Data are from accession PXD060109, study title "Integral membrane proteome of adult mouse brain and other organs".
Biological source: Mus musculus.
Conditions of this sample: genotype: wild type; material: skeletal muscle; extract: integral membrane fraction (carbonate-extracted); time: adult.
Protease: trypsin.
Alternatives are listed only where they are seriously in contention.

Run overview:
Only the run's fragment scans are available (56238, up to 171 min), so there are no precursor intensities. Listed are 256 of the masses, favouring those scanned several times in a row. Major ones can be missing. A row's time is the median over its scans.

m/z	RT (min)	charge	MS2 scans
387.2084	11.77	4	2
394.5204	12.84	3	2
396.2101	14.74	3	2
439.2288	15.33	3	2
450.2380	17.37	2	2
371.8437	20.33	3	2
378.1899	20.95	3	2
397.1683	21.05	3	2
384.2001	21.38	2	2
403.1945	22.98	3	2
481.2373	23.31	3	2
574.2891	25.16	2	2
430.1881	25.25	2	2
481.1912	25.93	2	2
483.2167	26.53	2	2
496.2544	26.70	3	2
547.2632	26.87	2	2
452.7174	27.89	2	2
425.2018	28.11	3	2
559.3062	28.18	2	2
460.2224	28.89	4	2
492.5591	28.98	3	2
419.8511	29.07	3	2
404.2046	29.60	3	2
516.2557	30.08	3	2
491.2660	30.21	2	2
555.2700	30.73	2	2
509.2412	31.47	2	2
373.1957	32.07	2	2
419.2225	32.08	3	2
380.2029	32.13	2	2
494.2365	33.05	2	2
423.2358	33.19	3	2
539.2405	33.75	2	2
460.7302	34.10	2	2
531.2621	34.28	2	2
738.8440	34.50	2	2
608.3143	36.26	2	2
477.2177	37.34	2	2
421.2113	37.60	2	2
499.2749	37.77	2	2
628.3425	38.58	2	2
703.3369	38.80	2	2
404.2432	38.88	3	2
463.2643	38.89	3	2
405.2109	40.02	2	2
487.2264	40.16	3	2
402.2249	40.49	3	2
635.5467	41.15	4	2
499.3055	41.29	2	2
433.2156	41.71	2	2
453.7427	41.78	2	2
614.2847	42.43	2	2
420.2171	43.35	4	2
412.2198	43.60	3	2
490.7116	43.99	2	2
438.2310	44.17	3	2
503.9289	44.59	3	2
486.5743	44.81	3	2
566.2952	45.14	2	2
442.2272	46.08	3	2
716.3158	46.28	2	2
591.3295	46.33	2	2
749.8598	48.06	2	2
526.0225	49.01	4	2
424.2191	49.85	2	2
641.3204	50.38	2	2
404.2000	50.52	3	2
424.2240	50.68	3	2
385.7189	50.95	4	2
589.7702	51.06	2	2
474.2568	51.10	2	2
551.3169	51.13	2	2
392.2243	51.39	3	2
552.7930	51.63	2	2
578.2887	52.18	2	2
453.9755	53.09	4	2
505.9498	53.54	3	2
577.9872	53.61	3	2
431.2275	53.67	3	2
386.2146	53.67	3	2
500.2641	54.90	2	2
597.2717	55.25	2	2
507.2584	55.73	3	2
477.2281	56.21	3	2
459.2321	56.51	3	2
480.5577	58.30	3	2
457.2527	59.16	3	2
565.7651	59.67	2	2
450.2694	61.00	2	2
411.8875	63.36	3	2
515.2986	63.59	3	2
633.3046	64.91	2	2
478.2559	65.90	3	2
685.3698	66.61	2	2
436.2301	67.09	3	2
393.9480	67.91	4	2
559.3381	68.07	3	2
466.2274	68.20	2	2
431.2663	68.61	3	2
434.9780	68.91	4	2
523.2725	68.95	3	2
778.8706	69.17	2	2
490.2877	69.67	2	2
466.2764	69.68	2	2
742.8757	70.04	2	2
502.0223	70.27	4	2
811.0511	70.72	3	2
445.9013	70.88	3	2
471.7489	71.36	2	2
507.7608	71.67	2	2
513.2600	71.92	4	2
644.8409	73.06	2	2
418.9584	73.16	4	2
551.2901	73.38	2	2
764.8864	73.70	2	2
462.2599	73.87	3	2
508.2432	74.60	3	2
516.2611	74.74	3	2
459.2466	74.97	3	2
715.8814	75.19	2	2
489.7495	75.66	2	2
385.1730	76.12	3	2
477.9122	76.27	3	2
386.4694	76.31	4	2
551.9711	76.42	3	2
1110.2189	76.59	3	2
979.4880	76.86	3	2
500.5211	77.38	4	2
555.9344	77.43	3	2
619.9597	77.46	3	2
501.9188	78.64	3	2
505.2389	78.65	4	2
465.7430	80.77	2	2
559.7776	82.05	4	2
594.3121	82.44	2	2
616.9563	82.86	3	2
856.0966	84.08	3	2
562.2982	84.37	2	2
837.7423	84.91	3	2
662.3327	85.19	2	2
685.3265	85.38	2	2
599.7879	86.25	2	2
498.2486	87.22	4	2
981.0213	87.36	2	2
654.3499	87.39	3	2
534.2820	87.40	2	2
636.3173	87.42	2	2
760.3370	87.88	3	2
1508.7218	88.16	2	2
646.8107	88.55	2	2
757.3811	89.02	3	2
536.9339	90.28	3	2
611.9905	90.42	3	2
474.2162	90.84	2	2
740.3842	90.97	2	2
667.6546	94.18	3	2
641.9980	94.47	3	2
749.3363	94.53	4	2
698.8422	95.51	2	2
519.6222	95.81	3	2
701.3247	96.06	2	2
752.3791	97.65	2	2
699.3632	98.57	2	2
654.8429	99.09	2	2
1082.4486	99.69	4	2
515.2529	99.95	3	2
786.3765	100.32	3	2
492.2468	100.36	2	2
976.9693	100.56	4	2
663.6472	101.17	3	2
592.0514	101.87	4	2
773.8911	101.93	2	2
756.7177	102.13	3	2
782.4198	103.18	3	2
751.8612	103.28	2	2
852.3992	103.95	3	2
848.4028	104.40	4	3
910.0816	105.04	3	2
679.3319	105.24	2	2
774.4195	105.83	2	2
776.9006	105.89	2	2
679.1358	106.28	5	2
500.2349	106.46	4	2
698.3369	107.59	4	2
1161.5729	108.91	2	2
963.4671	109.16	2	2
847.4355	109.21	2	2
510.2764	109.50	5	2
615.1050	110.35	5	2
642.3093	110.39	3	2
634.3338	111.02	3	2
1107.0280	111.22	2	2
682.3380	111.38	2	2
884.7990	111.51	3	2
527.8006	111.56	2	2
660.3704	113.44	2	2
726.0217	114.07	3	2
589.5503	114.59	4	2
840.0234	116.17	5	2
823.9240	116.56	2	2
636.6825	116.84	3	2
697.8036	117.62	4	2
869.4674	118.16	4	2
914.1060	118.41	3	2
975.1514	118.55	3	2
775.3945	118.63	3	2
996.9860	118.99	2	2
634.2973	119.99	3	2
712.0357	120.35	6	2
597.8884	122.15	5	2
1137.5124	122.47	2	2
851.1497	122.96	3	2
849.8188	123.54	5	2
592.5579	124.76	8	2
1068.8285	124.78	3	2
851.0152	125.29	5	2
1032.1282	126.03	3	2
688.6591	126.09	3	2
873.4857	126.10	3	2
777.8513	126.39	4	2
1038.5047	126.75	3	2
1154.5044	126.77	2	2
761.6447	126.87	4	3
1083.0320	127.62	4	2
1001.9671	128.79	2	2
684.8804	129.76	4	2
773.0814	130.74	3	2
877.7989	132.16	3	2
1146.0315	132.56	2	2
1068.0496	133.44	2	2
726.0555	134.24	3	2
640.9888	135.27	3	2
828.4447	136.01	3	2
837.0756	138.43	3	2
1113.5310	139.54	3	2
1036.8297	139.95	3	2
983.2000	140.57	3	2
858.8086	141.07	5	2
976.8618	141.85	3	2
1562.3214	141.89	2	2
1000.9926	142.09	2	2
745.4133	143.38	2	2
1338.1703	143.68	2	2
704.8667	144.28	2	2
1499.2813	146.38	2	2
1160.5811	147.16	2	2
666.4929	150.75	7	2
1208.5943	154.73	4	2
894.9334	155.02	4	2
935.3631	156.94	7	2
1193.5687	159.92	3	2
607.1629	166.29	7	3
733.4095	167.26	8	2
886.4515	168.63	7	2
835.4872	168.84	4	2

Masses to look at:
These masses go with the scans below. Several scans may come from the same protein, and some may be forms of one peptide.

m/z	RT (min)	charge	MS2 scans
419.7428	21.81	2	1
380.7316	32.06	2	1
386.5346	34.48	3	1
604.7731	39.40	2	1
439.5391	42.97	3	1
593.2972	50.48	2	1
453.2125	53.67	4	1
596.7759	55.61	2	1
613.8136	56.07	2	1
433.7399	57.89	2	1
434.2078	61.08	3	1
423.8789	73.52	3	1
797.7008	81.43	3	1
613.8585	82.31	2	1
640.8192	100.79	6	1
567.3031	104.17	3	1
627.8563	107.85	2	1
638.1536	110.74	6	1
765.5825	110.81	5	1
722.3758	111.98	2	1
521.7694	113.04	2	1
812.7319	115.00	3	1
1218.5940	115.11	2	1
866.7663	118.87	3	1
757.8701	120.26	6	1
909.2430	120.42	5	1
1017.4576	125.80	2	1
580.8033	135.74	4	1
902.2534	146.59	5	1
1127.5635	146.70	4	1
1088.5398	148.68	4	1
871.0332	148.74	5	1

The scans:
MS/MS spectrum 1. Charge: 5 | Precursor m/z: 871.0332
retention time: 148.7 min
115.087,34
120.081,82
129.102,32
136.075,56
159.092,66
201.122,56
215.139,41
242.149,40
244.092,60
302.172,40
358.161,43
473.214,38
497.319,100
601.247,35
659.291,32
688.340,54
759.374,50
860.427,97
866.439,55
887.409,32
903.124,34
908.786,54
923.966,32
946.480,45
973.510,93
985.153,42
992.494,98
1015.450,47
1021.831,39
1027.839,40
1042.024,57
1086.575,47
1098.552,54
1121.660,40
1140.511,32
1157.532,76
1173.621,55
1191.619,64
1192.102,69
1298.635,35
Peak assignments: y17++ at 992.494, y7 at 860.427, y8 at 973.510, Imm-F at 120.081, b11 at 1157.532, Imm-W at 159.092, y20++ at 1191.619, int(QD) at 244.092, y18++ at 1042.024, int(SL) at 201.122, y10 at 1173.621, y23+++ at 908.786, y19++ at 1098.552, y5 at 688.340, y6 at 759.374, y9 at 1086.575, y24+++ at 946.480, int(IED) at 358.161, int(LT) at 215.139, int(LQ) at 242.149, y26+++ at 1027.839, int(PFNN) at 473.214, y22++ at 1298.635, a2 at 115.087, int(PFNNW) at 659.291, y1-H2O at 129.102, y16++ at 923.966, b11-NH3 at 1140.511
Top hit: AAPFNNWLDGAIEDLQDVWLVHSVEETQSLLTAHEQFK
How sure: 90%

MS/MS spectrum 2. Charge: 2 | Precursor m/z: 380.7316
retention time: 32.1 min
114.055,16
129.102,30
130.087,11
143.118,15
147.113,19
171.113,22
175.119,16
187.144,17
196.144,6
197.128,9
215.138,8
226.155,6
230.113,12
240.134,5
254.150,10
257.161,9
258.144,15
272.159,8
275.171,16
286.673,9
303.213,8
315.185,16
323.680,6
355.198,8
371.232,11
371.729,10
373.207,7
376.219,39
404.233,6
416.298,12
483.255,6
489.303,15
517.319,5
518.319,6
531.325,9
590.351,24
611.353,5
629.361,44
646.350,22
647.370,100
Peak assignments: y6 at 647.370, y6-H2O at 629.361, y3 at 376.219, y1-H2O at 129.102, y5 at 590.351, b2 at 171.113, y1 at 147.113, int(TL-CO) at 187.144, y2 at 275.171, y6-H2O++ at 315.185, a2 at 143.118, y2-NH3 at 258.144, y4 at 489.303, int(TQ) at 230.113, y1-NH3 at 130.087, parent-H2O++ at 371.729, b3-H2O at 254.150, y2-H2O at 257.161, int(TL-H2O) at 197.128, y5-H2O++ at 286.673, b3 at 272.159, int(TL) at 215.138, int(GTLT) at 373.207
Top hit: LGTLTQK
How sure: 99%

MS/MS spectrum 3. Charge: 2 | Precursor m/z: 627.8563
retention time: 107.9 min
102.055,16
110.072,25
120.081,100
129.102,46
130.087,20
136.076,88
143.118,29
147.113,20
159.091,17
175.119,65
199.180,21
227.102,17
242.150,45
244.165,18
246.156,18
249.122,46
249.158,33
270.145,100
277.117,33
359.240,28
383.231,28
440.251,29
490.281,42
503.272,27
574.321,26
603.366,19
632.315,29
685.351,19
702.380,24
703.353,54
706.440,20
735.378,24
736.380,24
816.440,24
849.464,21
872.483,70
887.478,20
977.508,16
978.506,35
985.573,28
Peak assignments: b3 at 270.145, y8 at 872.483, y1-H2O at 129.102, a3 at 242.150, b5 at 440.251, y9 at 985.573, b4 at 383.231, y5 at 574.321, y6 at 702.380, y1 at 147.113, y1-NH3 at 130.087, y6-NH3 at 685.351, Imm-E at 102.055
Top hit: (+27.99)-GAILGIQGEIQK
How sure: 85%

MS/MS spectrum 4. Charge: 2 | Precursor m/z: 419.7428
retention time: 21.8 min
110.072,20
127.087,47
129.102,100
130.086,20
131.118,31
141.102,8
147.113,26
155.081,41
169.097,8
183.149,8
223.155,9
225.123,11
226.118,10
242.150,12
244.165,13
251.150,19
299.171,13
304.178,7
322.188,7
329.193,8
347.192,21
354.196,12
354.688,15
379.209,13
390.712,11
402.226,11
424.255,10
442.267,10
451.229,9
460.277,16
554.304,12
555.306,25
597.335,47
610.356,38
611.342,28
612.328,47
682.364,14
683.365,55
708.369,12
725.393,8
Peak assignments: y1-H2O at 129.102, y5 at 597.335, y1 at 147.113, y3 at 347.192, y1-NH3 at 130.086, Imm-H at 110.072, y4 at 460.277, y6-NH3++ at 354.688, b3 at 379.209, y5++ at 299.171, y6-H2O++ at 354.196, b2 at 242.150, y6-NH3 at 708.369, b2-NH3 at 225.123, y4-H2O at 442.267, int(HLAE) at 451.229, y6 at 725.393, int(HLA) at 322.188
Top hit: LQHLAEK
How sure: 99%

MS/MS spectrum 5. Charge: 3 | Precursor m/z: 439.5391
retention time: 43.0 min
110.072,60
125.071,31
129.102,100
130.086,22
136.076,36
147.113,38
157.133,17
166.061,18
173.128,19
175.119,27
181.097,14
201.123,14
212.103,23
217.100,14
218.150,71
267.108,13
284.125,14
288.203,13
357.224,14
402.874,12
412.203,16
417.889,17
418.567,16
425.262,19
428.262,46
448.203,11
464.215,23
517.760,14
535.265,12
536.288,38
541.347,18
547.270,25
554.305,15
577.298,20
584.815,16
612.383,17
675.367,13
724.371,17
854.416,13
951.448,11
Peak assignments: Imm-H at 110.072, y4-H2O at 536.288, Imm-Y at 136.076, y1 at 175.119, y3 at 425.262, b1 at 166.061, y6-CH4SO at 724.371, y4 at 554.305, y2 at 288.203, b2 at 267.108
Top hit: (+27.99)-HTVYSM(+15.99)EHIR
How sure: 75%
Also possible: HT(+27.99)VYSM(+15.99)EHIR (10%)

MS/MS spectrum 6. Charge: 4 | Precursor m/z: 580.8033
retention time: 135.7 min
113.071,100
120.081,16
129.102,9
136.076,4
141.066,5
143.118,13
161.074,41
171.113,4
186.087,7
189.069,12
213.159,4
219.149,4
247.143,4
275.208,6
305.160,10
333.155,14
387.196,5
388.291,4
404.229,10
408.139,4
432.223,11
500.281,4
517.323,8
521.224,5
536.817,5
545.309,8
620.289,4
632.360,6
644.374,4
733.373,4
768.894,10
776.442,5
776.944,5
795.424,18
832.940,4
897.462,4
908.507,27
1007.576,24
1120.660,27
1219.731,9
Peak assignments: a2 at 143.118, y12++ at 768.894, y8++ at 536.817, y14++ at 897.462, y13++ at 832.940, b2 at 171.113, Imm-Y at 136.076
Top hit: GLEQVEKGYEDWLLSEIRR
How sure: 90%
Likely also present: GMGGAFVLVLYDEIKK, 3+, precursor 580.65. Ions: b2 at 189.069, y2 at 275.208, y3 at 388.291, b7 at 620.289, y5 at 632.360, b8 at 733.373, y6 at 795.424, y7 at 908.507, y8 at 1007.576, y9 at 1120.660, y10 at 1219.731

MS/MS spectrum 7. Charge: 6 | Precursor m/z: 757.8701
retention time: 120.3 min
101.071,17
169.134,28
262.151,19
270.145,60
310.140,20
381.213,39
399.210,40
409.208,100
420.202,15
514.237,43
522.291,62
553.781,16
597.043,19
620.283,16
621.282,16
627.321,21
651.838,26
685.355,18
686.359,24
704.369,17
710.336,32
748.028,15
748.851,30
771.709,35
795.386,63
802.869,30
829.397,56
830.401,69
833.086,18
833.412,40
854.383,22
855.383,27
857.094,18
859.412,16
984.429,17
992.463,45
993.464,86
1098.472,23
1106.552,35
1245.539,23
Peak assignments: b21+++ at 795.386, y8 at 833.412, b20+++ at 771.709, b18+++ at 710.336, y14++ at 802.869, y7-H2O at 686.359, y2 at 262.151, b22+++ at 833.086, Imm-Q at 101.071, y7 at 704.369, y15++ at 859.412, b19+++ at 748.028
Top hit: RHEAFESDLAAHQDRVEHIAALAQELNELDYHEAASVNSR
How sure: 90%

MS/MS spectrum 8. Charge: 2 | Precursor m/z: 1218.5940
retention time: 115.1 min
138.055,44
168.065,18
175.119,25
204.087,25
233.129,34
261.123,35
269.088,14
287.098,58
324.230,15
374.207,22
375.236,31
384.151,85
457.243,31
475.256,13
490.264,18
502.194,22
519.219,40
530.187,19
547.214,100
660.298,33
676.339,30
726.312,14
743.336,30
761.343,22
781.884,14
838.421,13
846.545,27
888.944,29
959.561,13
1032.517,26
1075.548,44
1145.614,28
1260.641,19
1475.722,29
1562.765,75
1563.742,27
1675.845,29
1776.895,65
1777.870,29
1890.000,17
Peak assignments: b5 at 547.214, b4 at 384.151, y13 at 1562.765, y15 at 1776.895, b3 at 287.098, y18++ at 1075.548, a5 at 519.219, int(PY) at 261.123, int(PY-CO) at 233.129, b6 at 660.298, y3 at 375.236, b7-H2O at 743.336, y5 at 676.339, y14 at 1675.845, y12 at 1475.722, y15++ at 888.944, y9 at 1145.614, y8 at 1032.517, y1 at 175.119, int(PYI) at 374.207, b7 at 761.343, b5-NH3 at 530.187, y10 at 1260.641, y4 at 490.264, y16 at 1890.000, b3-H2O at 269.088, y13++ at 781.884, int(PYIT) at 475.256, y14++ at 838.421
Top hit: (+27.99)-SGNPYITLSSQDINNKWDTVR
How sure: 85%
Also possible: S(+27.99)GNPYITLSSQDINNKWDTVR (5%)

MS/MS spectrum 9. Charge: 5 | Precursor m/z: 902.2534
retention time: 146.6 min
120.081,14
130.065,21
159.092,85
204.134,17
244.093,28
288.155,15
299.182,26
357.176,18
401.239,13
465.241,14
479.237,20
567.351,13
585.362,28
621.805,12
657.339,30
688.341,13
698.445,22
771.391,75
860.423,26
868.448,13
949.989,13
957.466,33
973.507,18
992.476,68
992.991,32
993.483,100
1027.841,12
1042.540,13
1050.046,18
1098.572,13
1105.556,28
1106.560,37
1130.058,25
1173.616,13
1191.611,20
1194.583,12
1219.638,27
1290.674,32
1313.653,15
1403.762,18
Compared with scan 1, the neutral mass is about 156.10 Da heavier. Shared peaks include that scan's y5, y7, y8, y10, y17++, y19++, y20++ and y26+++. Shifted by that mass: scan 1's b11 to 1313.653 (b12 here).
Peak assignments: Imm-W at 159.092, b7 at 771.391, y17++ at 992.476, b8 at 957.466, b6 at 657.339, int(QD) at 244.093, b3 at 299.182, y7 at 860.423, b8++ at 479.237, y20++ at 1191.611, y8 at 973.507, int(DLQ) at 357.176, b12 at 1313.653, Imm-F at 120.081, y5 at 688.341, y19++ at 1098.572, y10 at 1173.616, b11++ at 621.805, y26+++ at 1027.841
Top hit: RAAPFNNWLDGAIEDLQDVWLVHSVEETQSLLTAHEQFK
How sure: 90%
Likely also present: SSLLLAILGEMQTLEGK, 2+, precursor 902.00. Ions: y2 at 204.134, b3 at 288.155, b4 at 401.239, b6 at 585.362, b7 at 698.445, y10 at 1105.556

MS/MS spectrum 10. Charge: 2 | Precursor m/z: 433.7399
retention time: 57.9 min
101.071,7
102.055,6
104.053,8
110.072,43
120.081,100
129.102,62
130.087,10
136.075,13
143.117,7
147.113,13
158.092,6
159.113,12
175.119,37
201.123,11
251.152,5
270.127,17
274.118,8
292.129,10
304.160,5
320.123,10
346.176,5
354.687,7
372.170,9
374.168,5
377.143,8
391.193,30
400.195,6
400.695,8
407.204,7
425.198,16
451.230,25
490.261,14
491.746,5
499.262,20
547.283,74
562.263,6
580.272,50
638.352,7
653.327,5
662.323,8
Peak assignments: none made
Top hit: no peptide assigned

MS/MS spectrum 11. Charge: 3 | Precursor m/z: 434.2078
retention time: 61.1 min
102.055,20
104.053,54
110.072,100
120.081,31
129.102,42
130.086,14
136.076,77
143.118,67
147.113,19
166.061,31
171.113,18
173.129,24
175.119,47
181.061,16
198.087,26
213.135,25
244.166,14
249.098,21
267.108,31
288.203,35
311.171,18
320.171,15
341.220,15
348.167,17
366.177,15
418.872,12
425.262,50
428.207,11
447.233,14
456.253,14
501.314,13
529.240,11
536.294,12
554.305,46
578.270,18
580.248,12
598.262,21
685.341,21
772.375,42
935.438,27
Peak assignments: Imm-H at 110.072, Imm-Y at 136.076, Imm-M at 104.053, y3 at 425.262, y1 at 175.119, y4 at 554.305, y6 at 772.375, y2 at 288.203, b2 at 267.108, b1 at 166.061, y7 at 935.438, y3++ at 213.135, y5 at 685.341, b5-H2O at 598.262, b2-H2O at 249.098, Imm-E at 102.055, b3-H2O at 348.167, b3 at 366.177, y4-H2O at 536.294, parent-H2O+++ at 428.207, b4 at 529.240
Top hit: (+27.99)-HTVYSMEHIR
How sure: 85%

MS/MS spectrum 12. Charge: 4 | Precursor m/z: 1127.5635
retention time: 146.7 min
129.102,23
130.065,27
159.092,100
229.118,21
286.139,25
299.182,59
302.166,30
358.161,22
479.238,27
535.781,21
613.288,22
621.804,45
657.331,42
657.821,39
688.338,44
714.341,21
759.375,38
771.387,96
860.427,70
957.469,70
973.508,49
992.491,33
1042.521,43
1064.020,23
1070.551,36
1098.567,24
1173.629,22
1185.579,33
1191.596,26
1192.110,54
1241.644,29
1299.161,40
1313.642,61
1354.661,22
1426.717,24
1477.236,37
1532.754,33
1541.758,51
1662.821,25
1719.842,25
Same neutral mass as scan 9, in a different charge state and at about the same time. Shared peaks include that scan's b12, y5, y7, y8, y10, y17++, y19++ and y20++.
Peak assignments: Imm-W at 159.092, b7 at 771.387, y7 at 860.427, b8 at 957.469, b12 at 1313.642, b3 at 299.182, y8 at 973.508, b11++ at 621.804, y5 at 688.338, y6 at 759.375, b9 at 1070.551, y17++ at 992.491, y26-NH3++ at 1532.754, b10 at 1185.579, b8++ at 479.238, y20++ at 1191.596, int(LDG) at 286.139, b13 at 1426.717, y19++ at 1098.567, y1-H2O at 129.102, b11-NH3++ at 613.288, y10 at 1173.629, int(IED) at 358.161, b9++ at 535.781, int(LD) at 229.118
Top hit: RAAPFNNWLDGAIEDLQDVWLVHSVEETQSLLTAHEQFK
How sure: 90%

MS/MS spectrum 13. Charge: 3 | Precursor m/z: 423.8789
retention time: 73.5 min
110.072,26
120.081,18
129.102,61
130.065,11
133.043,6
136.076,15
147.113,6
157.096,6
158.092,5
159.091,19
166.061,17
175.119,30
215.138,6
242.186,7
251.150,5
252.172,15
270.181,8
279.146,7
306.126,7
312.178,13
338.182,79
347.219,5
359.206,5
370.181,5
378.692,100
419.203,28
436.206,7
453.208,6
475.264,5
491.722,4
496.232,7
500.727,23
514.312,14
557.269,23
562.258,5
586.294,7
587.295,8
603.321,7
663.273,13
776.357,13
Peak assignments: y5++ at 378.692, y2 at 338.182, a1 at 129.102, y1 at 175.119, int(DFR) at 419.203, y7++ at 500.727, y8++ at 557.269, Imm-F at 120.081, b2-H2O at 252.172, Imm-Y at 136.076, b2 at 270.181, y6++ at 436.206, a2 at 242.186, b1 at 157.096, y3 at 453.208, y1-NH3 at 158.092, y5-NH3++ at 370.181, y7-H2O++ at 491.722
Top hit: (+27.99)-KLEDFRDYR
How sure: 85%

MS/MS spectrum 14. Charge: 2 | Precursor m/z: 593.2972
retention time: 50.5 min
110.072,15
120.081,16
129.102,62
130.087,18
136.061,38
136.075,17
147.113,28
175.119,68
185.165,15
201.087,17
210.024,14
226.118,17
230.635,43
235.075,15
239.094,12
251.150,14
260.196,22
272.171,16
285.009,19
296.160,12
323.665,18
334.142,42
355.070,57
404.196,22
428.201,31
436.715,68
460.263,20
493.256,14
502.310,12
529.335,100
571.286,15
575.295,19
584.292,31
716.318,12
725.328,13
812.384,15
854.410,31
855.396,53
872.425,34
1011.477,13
Peak assignments: y1 at 175.119, y7++ at 436.715, y7-NH3 at 855.396, y7 at 872.425, y7-H2O at 854.410, parent-H2O++ at 584.292, y7-NH3++ at 428.201, y3 at 460.263, y4 at 575.295, y5++ at 323.665, b2 at 201.087, y8++ at 493.256, b9 at 1011.477, b3-H2O at 296.160
Top hit: (+27.99)-ATLPEADRER
How sure: 45%
Also possible: AT(+27.99)LPEADRER (35%)

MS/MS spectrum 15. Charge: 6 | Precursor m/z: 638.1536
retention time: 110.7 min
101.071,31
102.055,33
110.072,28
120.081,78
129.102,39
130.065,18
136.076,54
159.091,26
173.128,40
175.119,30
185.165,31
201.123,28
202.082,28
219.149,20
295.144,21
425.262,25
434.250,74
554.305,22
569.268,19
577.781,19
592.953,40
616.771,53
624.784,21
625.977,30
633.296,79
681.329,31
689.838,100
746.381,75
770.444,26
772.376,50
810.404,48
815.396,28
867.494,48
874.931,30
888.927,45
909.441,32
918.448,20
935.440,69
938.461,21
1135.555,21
Relative to scan 11, the neutral mass is about 2523.28 Da heavier. Recurring here: scan 11's y1, y3, y4, y6 and y7.
Peak assignments: b12++ at 689.838, b11++ at 633.296, Imm-F at 120.081, b13++ at 746.381, y7 at 935.440, Imm-Y at 136.076, y6 at 772.376, b14++ at 810.404, y14++ at 888.927, int(SL-CO) at 173.128, y14+++ at 592.953, Imm-E at 102.055, b16-H2O++ at 909.441, Imm-Q at 101.071, b12-NH3++ at 681.329, y15+++ at 625.977, b15++ at 874.931, y1 at 175.119, Imm-H at 110.072, b2 at 202.082, int(SL) at 201.123, y13++ at 815.396, y3 at 425.262, y4 at 554.305, y15++ at 938.461, b11-NH3++ at 624.784, y9 at 1135.555, b16++ at 918.448, b10++ at 569.268
Top hit: SNIDRLEGDHQLLQESLVFDNKHTVYSMEHIR
How sure: 99%

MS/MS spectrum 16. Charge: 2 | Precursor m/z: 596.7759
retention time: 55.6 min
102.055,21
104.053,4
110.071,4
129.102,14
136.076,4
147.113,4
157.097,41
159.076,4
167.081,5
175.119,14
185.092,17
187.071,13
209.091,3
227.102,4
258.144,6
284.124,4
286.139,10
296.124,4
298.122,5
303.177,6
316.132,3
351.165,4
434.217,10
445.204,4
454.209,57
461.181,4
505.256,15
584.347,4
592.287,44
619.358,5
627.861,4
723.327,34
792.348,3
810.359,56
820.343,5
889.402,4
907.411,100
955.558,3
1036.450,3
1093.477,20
Peak assignments: y8 at 907.411, y8++ at 454.209, y7 at 810.359, y5 at 592.287, b2 at 157.097, y6 at 723.327, Imm-E at 102.055, y10 at 1093.477, int(PS) at 185.092, y4 at 505.256, y1 at 175.119, a2 at 129.102, int(GE) at 187.071, b3 at 286.139, y3 at 434.217, a3 at 258.144, y2 at 303.177, int(PS-H2O) at 167.081, int(PSM-H2O) at 298.122, y8-H2O at 889.402, y8-H2O++ at 445.204, Imm-M at 104.053, int(GEP) at 284.124, int(EP) at 227.102, int(SA) at 159.076, y7-H2O at 792.348, y9 at 1036.450, int(PSM) at 316.132, int(EP-H2O) at 209.091
Top hit: VGEPSMSAMQR
How sure: 99%

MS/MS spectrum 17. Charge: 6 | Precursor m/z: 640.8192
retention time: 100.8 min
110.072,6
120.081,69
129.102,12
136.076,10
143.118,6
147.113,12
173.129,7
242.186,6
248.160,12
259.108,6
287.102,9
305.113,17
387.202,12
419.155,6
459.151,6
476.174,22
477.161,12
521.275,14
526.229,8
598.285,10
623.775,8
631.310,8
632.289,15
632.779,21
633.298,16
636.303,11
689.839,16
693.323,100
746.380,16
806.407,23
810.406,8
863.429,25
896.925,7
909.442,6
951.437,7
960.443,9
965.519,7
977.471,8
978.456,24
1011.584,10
Relative to scan 15, this peptide measures about 15.99 Da heavier. Shared peaks include scan 15's b11++, b12++, b13++ and b14++. Shifted by that mass, divided by the ion's charge: that scan's y7 to 951.437, y14++ to 896.925, y14+++ to 598.285, y15+++ to 631.310.
Peak assignments: Imm-F at 120.081, b13++ at 746.380, b12++ at 689.839, b11++ at 633.298, y14+++ at 598.285, Imm-Y at 136.076, b14++ at 810.406, y15+++ at 631.310, y14++ at 896.925, y7 at 951.437, b16-H2O++ at 909.442, Imm-H at 110.072
Top hit: SNIDRLEGDHQLLQESLVFDNKHTVYSM(+15.99)EHIR
How sure: 60%

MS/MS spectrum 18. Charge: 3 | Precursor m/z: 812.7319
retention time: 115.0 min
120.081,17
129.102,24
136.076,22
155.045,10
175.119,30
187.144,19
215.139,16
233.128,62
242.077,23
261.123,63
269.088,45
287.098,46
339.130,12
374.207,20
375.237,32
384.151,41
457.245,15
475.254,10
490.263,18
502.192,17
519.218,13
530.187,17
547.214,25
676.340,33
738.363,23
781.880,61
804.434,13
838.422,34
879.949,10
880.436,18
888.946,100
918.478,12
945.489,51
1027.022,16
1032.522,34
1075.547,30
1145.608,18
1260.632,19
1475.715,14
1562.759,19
Same neutral mass as scan 8, at another charge and at about the same time. Recurring here: scan 8's y9, y10, y12, y13, y13++, y14++, y15++ and y18++.
Peak assignments: y15++ at 888.946, int(PY) at 261.123, int(PY-CO) at 233.128, y13++ at 781.880, y16++ at 945.489, b3 at 287.098, b3-H2O at 269.088, b4 at 384.151, y8 at 1032.522, y14++ at 838.422, y5 at 676.340, y3 at 375.237, y18++ at 1075.547, y1 at 175.119, b5 at 547.214, y12++ at 738.363, Imm-Y at 136.076, int(PYI) at 374.207, int(IT-CO) at 187.144, y13 at 1562.759, y10 at 1260.632, y9 at 1145.608, y15-NH3++ at 880.436, y4 at 490.263, b5-NH3 at 530.187, y17++ at 1027.022, int(IT) at 215.139, y12 at 1475.715, y6 at 804.434, a5 at 519.218, y7 at 918.478, int(PYIT) at 475.254, y15-H2O++ at 879.949, b2-H2O at 155.045
Top hit: (+27.99)-SGNPYITLSSQDINNKWDTVR
How sure: 85%

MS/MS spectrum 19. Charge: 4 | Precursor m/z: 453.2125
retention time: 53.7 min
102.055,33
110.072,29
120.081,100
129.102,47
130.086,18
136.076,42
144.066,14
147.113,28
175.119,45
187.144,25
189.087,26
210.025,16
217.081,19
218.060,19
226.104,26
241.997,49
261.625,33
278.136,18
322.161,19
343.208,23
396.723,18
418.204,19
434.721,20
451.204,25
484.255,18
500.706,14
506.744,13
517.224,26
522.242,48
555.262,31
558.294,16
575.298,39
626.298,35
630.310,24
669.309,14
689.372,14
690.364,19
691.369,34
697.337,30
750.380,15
Peak assignments: Imm-F at 120.081, b4 at 522.242, y1 at 175.119, y5 at 626.298, b4++ at 261.625, Imm-E at 102.055, y4 at 555.262, y6 at 697.337, Imm-H at 110.072, int(ES-CO) at 189.087, b3++ at 226.104, b3 at 451.204, int(ES) at 217.081, y3 at 418.204, b2 at 322.161, y4++ at 278.136, b8++ at 500.706, b5 at 669.309, y9++ at 506.744
Top hit: (+27.99)-RHEAFESDLAAHQDR
How sure: 85%

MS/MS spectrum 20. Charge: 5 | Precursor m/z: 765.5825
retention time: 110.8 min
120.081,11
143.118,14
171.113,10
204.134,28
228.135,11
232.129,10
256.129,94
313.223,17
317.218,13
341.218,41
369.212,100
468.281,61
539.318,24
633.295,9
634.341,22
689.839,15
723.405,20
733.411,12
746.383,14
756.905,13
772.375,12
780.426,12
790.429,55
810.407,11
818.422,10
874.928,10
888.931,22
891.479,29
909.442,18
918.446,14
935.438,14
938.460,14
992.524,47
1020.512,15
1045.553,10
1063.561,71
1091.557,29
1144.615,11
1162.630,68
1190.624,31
The same neutral mass as scan 15, at another charge and at about the same time. The peaks in common include scan 15's b13++, b14++, b15++, b16++, y6, y7, y14++ and y15++.
Peak assignments: y14++ at 888.931, b16-H2O++ at 909.442, b12++ at 689.839, y15++ at 938.460, y7 at 935.438, b13++ at 746.383, b16++ at 918.446, y6 at 772.375, Imm-F at 120.081, b14++ at 810.407, b15++ at 874.928, b11++ at 633.295
Top hit: SNIDRLEGDHQLLQESLVFDNKHTVYSMEHIR
How sure: 90%

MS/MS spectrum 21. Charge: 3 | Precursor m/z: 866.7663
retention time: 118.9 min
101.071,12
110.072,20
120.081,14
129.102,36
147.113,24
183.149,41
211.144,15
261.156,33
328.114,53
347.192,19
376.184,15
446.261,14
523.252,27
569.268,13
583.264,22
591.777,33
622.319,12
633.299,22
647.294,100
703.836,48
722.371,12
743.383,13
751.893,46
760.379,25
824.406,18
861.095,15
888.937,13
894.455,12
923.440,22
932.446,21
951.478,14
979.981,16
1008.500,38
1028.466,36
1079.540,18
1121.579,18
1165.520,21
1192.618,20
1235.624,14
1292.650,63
Peak assignments: b11++ at 647.294, b12++ at 703.836, y1-H2O at 129.102, b9 at 1028.466, y2 at 261.156, y4 at 523.252, b13++ at 760.379, y1 at 147.113, b10++ at 583.264, b16-H2O++ at 923.440, b16++ at 932.446, b10 at 1165.520, y10 at 1192.618, Imm-H at 110.072, b14++ at 824.406, y9 at 1079.540, b17-H2O++ at 979.981, parent-NH3+++ at 861.095, y3 at 376.184, Imm-F at 120.081, y8 at 951.478, b15++ at 888.937, Imm-Q at 101.071, y5 at 622.319
Top hit: (+27.99)-SNIDRLEGDHQLLQESLVFDNK
How sure: 25%
Also possible: S(+27.99)NIDRLEGDHQLLQESLVFDNK (20%)

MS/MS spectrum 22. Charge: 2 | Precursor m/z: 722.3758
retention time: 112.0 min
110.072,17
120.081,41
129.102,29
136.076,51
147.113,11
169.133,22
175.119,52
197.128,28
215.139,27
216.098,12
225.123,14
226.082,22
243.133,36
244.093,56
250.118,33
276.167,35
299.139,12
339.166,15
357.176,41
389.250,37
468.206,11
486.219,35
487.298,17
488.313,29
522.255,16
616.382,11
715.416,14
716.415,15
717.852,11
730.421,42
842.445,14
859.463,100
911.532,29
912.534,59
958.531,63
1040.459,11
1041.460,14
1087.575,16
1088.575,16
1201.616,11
Peak assignments: y7 at 859.463, y8 at 958.531, int(NE) at 244.093, y1 at 175.119, y6 at 730.421, b3 at 357.176, y3 at 389.250, b2 at 243.133, y2 at 276.167, b4 at 486.219, a2 at 215.139, int(NE-H2O) at 226.082, y9 13C at 1088.575, y9 at 1087.575, b3-H2O at 339.166, b2-H2O at 225.123, int(NE-CO) at 216.098, y5 at 616.382, b4-H2O at 468.206, y10 at 1201.616
Top hit: (+27.99)-TINEVENQVLTR
How sure: 70%
Also possible: T(+27.99)INEVENQVLTR (15%)

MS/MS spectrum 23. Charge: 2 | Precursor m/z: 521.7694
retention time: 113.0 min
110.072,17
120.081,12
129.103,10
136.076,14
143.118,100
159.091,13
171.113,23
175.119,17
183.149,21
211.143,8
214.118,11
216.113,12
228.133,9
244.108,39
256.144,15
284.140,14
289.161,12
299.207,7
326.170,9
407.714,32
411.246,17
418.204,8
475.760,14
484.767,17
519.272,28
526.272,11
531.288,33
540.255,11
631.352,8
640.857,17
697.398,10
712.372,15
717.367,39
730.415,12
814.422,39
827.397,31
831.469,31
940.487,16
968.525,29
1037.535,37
Peak assignments: y6 at 814.422, y5 at 717.367, y4 at 531.288, y6++ at 407.714, y1 at 175.119, Imm-W at 159.091, y2 at 289.161, b3 at 326.170, y3 at 418.204
Top hit: (+27.99)-TVPWLENR
How sure: 85%

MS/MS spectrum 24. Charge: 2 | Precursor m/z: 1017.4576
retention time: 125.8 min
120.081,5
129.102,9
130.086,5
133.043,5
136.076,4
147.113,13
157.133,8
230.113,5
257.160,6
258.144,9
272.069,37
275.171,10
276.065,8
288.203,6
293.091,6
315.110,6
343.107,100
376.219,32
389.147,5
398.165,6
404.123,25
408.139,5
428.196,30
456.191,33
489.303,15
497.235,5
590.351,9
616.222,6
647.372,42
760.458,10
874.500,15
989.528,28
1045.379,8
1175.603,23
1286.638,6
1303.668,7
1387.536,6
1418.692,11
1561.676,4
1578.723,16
Compared with scan 2, this peptide measures about 1273.45 Da heavier. Recurring here: that scan's y1, y2, y3, y4, y5 and y6.
Peak assignments: b3 at 343.107, y6 at 647.372, b2 at 272.069, b4 at 456.191, y3 at 376.219, a4 at 428.196, y9 at 989.528, int(C(+57.02)DQ) at 404.123, y10 at 1175.603, y13 at 1578.723, y4 at 489.303, y8 at 874.500, y1 at 147.113, y12 at 1418.692, y2 at 275.171, y7 at 760.458, y5 at 590.351, y2-NH3 at 258.144, y1-H2O at 129.102, int(C(+57.02)D) at 276.065, b8 at 1045.379, y11 at 1303.668, y2-H2O at 257.160, b11 at 1387.536, y11-NH3 at 1286.638, b5 at 616.222, a3 at 315.110, int(TQ) at 230.113, a1 at 133.043, y1-NH3 at 130.086, int(IC(+57.02)D) at 389.147
Top hit: C(+57.02)Q(-17.03)AIC(+57.02)DQWDNLGTLTQK
How sure: 75%

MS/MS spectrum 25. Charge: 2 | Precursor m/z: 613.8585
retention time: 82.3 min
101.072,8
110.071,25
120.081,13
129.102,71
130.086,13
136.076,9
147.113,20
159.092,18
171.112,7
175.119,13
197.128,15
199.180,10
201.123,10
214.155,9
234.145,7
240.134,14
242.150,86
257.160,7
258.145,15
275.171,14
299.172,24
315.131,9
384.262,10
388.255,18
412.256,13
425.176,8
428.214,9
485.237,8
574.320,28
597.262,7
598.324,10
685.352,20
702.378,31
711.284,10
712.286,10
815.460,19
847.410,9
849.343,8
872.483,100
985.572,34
Against scan 3, this peptide measures about 28.00 Da lighter. Shared peaks include that scan's y1, y5, y6, y8 and y9. Shifted by that mass: that scan's b3 to 242.150, b5 to 412.256.
Peak assignments: y8 at 872.483, b3 at 242.150, y1-H2O at 129.102, y9 at 985.572, y6 at 702.378, y5 at 574.320, int(GIQ) at 299.172, y1 at 147.113, y6-NH3 at 685.352, y7 at 815.460, y3 at 388.255, y2-NH3 at 258.145, y2 at 275.171, b5 at 412.256, y1-NH3 at 130.086, a5 at 384.262, int(QGE) at 315.131, a3 at 214.155, int(IQGE) at 428.214, a2 at 101.072, int(LG) at 171.112, y2-H2O at 257.160
Top hit: GAILGIQGEIQK
How sure: 99%

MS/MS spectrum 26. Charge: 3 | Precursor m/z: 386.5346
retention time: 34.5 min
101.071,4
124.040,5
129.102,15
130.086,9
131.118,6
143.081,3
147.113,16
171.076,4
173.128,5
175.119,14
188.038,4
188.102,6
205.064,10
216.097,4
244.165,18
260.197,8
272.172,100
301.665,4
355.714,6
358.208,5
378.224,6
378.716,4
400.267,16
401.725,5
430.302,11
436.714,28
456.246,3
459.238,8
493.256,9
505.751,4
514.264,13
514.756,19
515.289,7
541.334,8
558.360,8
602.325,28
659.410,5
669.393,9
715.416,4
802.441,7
Peak assignments: y7++ at 436.714, y1 at 175.119, y8++ at 493.256
Top hit: ATLPEADRER
How sure: 90%
Likely also present: NTQGILK, 2+, precursor 387.23. Ions: y1 at 147.113, b2 at 216.097, y2 at 260.197, y4 at 430.302, b5 at 514.264, y5 at 558.360, y6 at 659.410

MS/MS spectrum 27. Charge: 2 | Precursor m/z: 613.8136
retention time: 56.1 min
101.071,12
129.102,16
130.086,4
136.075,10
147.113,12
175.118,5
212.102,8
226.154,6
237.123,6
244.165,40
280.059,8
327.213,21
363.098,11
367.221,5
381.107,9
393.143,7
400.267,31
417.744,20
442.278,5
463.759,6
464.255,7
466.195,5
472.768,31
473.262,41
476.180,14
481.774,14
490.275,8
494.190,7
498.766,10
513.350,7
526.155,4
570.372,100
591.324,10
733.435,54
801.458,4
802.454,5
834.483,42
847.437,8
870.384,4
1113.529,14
Peak assignments: y5 at 570.372, y6 at 733.435, y7 at 834.483, y8-NH3++ at 473.262, y2 at 244.165, y3 at 400.267, y8-H2O++ at 472.768, int(GLR) at 327.213, y7++ at 417.744, y1-H2O at 129.102, y8++ at 481.774, b4-H2O at 476.180, y9 at 1113.529, Imm-Q at 101.071, y1 at 147.113, int(C(+47.98)QT-H2O) at 363.098, Imm-Y at 136.075, int(C(+47.98)QT) at 381.107, int(YGLR) at 490.275, int(C(+47.98)Q) at 280.059, b3 at 393.143, y4 at 513.350, b4 at 494.190, y2-H2O at 226.154, a4 at 466.195, y6++ at 367.221, y1-NH3 at 130.086
Top hit: IC(+47.98)QTYGLRPK
How sure: 90%

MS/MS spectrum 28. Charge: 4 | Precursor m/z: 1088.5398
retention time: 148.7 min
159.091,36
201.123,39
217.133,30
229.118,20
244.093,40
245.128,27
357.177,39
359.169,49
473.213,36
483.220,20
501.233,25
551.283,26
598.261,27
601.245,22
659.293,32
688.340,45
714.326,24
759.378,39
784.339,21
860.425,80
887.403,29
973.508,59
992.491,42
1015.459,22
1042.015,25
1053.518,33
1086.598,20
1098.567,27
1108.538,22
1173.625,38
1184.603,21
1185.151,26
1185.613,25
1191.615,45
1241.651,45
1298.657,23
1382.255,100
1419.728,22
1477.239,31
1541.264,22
The same neutral mass as scan 1, at another charge and at about the same time. Shared peaks include scan 1's y7, y8, y9, y10, y17++, y19++, y20++ and y22++.
Peak assignments: y7 at 860.425, y8 at 973.508, int(PFN) at 359.169, y5 at 688.340, y20++ at 1191.615, y17++ at 992.491, int(QD) at 244.093, int(DLQ) at 357.177, y6 at 759.378, int(SL) at 201.123, y10 at 1173.625, int(PFNN) at 473.213, Imm-W at 159.091, int(PFNNW) at 659.293, int(PF-CO) at 217.133, b6-NH3 at 598.261, y19++ at 1098.567, int(PF) at 245.128, y4 at 551.283, y22++ at 1298.657, y26++ at 1541.264, b7-NH3 at 784.339, y9 at 1086.598, int(LD) at 229.118
Top hit: AAPFNNWLDGAIEDLQDVWLVHSVEETQSLLTAHEQFK
How sure: 90%

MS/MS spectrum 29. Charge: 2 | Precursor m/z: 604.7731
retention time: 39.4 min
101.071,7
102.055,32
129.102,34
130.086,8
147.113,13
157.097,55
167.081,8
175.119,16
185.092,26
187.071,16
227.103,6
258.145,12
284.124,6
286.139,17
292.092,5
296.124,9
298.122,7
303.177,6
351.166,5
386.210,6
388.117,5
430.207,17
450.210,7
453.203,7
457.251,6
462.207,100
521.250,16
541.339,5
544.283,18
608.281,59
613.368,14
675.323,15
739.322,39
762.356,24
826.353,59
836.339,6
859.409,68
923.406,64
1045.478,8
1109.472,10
Relative to scan 16, this peptide measures about 15.99 Da heavier. The peaks in common include that scan's b2, b3, y1 and y2. Moved by the same mass: that scan's y3 to 450.210, y4 to 521.250, y5 to 608.281, y6 to 739.322, y7 to 826.353.
Peak assignments: y8++ at 462.207, y8-CH4SO at 859.409, y8 at 923.406, y7 at 826.353, y5 at 608.281, b2 at 157.097, y6 at 739.322, a2 at 129.102, Imm-E at 102.055, int(PS) at 185.092, y7-CH4SO at 762.356, y5-CH4SO at 544.283, y8-CH4SO++ at 430.207, b3 at 286.139, y1 at 175.119, y4 at 521.250, int(GE) at 187.071, y6-CH4SO at 675.323, a3 at 258.145, y10 at 1109.472, int(PS-H2O) at 167.081, y10-CH4SO at 1045.478, Imm-Q at 101.071, y3 at 450.210, y8-H2O++ at 453.203, y2 at 303.177, int(EP) at 227.103, int(GEP) at 284.124, y4-CH4SO at 457.251
Top hit: VGEPSMSAM(+15.99)QR
How sure: 99%

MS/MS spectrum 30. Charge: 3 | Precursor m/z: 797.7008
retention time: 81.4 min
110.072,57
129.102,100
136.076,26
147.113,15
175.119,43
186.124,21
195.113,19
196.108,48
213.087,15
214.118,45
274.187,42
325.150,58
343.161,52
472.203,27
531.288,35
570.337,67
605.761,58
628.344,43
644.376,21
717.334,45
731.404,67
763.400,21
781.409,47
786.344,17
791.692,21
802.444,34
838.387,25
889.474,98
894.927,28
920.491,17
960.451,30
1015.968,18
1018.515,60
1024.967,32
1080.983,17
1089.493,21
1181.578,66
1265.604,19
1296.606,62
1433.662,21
Peak assignments: y8 at 889.474, y6 at 731.404, y10 at 1181.578, y11 at 1296.606, y9 at 1018.515, b10++ at 605.761, b3-H2O at 325.150, Imm-H at 110.072, b3 at 343.161, b2-H2O at 196.108, y12++ at 717.334, b2 at 214.118, y1 at 175.119, y2 at 274.187, y4 at 531.288, y7 at 802.444, y17++ at 1024.967, y16++ at 960.451, y15++ at 894.927, b4 at 472.203, Imm-Y at 136.076, y14++ at 838.387, y18++ at 1089.493, y5 at 644.376, y12 at 1433.662, a2 at 186.124, parent-H2O+++ at 791.692, y17-H2O++ at 1015.968, y18-NH3++ at 1080.983
Top hit: (+27.99)-GKEEMLNQHDYESASLQEVR
How sure: 65%
Also possible: GK(+27.99)EEMLNQHDYESASLQEVR (25%)

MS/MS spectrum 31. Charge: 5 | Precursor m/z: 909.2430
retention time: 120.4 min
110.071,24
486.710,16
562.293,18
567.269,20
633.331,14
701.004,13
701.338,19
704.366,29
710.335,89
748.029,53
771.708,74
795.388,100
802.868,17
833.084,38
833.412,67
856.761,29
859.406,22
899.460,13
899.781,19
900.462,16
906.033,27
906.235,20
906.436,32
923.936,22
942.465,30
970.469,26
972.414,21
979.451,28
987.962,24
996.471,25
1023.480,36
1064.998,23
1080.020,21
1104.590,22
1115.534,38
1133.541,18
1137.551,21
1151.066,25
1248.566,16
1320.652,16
The same neutral mass as scan 7, in a different charge state and at about the same time. Shared peaks include that scan's b19+++, b20+++, b21+++, b22+++, y7, y8, y14++ and y15++.
Peak assignments: b21+++ at 795.388, b18+++ at 710.335, b20+++ at 771.708, y8 at 833.412, b19+++ at 748.029, b22+++ at 833.084, y20++ at 1115.534, y18++ at 1023.480, b25+++ at 942.465, b23+++ at 856.761, y7 at 704.366, y17-NH3++ at 979.451, y9 at 970.469, y21++ at 1151.066, b17++ at 996.471, Imm-H at 110.071, y17++ at 987.962, b18++ at 1064.998, y16++ at 923.936, y15++ at 859.406, y19++ at 1080.020, b8 at 972.414, y10++ at 567.269, y10 at 1133.541, y5 at 562.293, y14++ at 802.868, b8++ at 486.710, y11 at 1248.566, y6 at 633.331, b24+++ at 899.460
Top hit: RHEAFESDLAAHQDRVEHIAALAQELNELDYHEAASVNSR
How sure: 90%

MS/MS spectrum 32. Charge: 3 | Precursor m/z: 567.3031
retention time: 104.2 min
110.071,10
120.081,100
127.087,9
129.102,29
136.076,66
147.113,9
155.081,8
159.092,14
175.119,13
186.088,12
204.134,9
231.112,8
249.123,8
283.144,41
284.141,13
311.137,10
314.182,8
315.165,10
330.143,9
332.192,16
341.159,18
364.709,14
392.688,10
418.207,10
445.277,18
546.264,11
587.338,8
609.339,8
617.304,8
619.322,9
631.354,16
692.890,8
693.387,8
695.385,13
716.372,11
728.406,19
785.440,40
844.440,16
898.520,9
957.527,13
Peak assignments: Imm-F at 120.081, y7 at 785.440, y1-H2O at 129.102, y6 at 728.406, int(GPW) at 341.159, y4 at 445.277, y5 at 631.354, y3 at 332.192, y6++ at 364.709, Imm-W at 159.092, int(PW) at 284.141, int(AN) at 186.088, b5 at 546.264, y3-NH3 at 315.165, b4 at 418.207, y1 at 147.113, int(GP-CO) at 127.087, y8 at 898.520, b3-NH3 at 330.143, y2 at 204.134, int(GP) at 155.081, b6 at 617.304, y3-H2O at 314.182
Top hit: QFAAQANAIGPWIQGK
How sure: 99%

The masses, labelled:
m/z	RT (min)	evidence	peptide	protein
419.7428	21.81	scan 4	LQHLAEK	Actn3
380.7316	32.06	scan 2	LGTLTQK	Actn3 (or a close relative)
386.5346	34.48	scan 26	ATLPEADRER	Actn3
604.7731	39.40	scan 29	VGEPSMSAM(+15.99)QR	Actn3
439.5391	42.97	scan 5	(+27.99)-HTVYSM(+15.99)EHIR (uncertain)	Actn3, if the peptide is right
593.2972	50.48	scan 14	(+27.99)-ATLPEADRER (only a guess)	Actn3, if the peptide is right
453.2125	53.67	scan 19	(+27.99)-RHEAFESDLAAHQDR	Actn3
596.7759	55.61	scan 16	VGEPSMSAMQR	Actn3
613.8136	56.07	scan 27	IC(+47.98)QTYGLRPK	Actn3
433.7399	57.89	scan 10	no label	-
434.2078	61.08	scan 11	(+27.99)-HTVYSMEHIR	Actn3
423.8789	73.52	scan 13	(+27.99)-KLEDFRDYR	Actn3 (or a close relative)
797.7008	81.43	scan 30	(+27.99)-GKEEMLNQHDYESASLQEVR (site uncertain)	Actn3
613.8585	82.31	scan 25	GAILGIQGEIQK	Actn3
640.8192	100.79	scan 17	SNIDRLEGDHQLLQESLVFDNKHTVYSM(+15.99)EHIR (uncertain)	Actn3, if the peptide is right
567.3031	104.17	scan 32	QFAAQANAIGPWIQGK	Actn3
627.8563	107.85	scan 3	(+27.99)-GAILGIQGEIQK	Actn3
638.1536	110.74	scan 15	SNIDRLEGDHQLLQESLVFDNKHTVYSMEHIR	Actn3
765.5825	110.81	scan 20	SNIDRLEGDHQLLQESLVFDNKHTVYSMEHIR	Actn3
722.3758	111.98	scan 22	(+27.99)-TINEVENQVLTR (site uncertain)	Actn3
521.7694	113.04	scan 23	(+27.99)-TVPWLENR	Actn3
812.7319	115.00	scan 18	(+27.99)-SGNPYITLSSQDINNKWDTVR	Actn3
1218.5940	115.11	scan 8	(+27.99)-SGNPYITLSSQDINNKWDTVR (site uncertain)	Actn3
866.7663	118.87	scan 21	(+27.99)-SNIDRLEGDHQLLQESLVFDNK (only a guess)	Actn3, if the peptide is right
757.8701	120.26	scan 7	RHEAFESDLAAHQDRVEHIAALAQELNELDYHEAASVNSR	Actn3
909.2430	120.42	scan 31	RHEAFESDLAAHQDRVEHIAALAQELNELDYHEAASVNSR	Actn3
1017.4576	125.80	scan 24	C(+57.02)Q(-17.03)AIC(+57.02)DQWDNLGTLTQK (uncertain)	Actn3, if the peptide is right
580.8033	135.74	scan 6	GLEQVEKGYEDWLLSEIRR	Actn3
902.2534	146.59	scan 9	RAAPFNNWLDGAIEDLQDVWLVHSVEETQSLLTAHEQFK	Actn3
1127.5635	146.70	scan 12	RAAPFNNWLDGAIEDLQDVWLVHSVEETQSLLTAHEQFK	Actn3
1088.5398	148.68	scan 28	AAPFNNWLDGAIEDLQDVWLVHSVEETQSLLTAHEQFK	Actn3
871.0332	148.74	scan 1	AAPFNNWLDGAIEDLQDVWLVHSVEETQSLLTAHEQFK	Actn3

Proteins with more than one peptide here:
- Scans 1, 2, 3, 4, 6, 7, 8, 9, 11, 12, 13, 15, 16, 18, 19, 20, 22, 23, 25, 26, 27, 28, 29, 30, 31 and 32: 19 peptides of Alpha-actinin-3 (Actn3, O88990). These scans cover residues 306-333, 383-401, 405-411, 425-444, 449-488, 499-505, 530-621, 647-662, 696-727 and 740-751 of its 900 residues. 2 of the peptides could also come from a close relative. Scans 5, 14, 17, 21 and 24 may belong here too.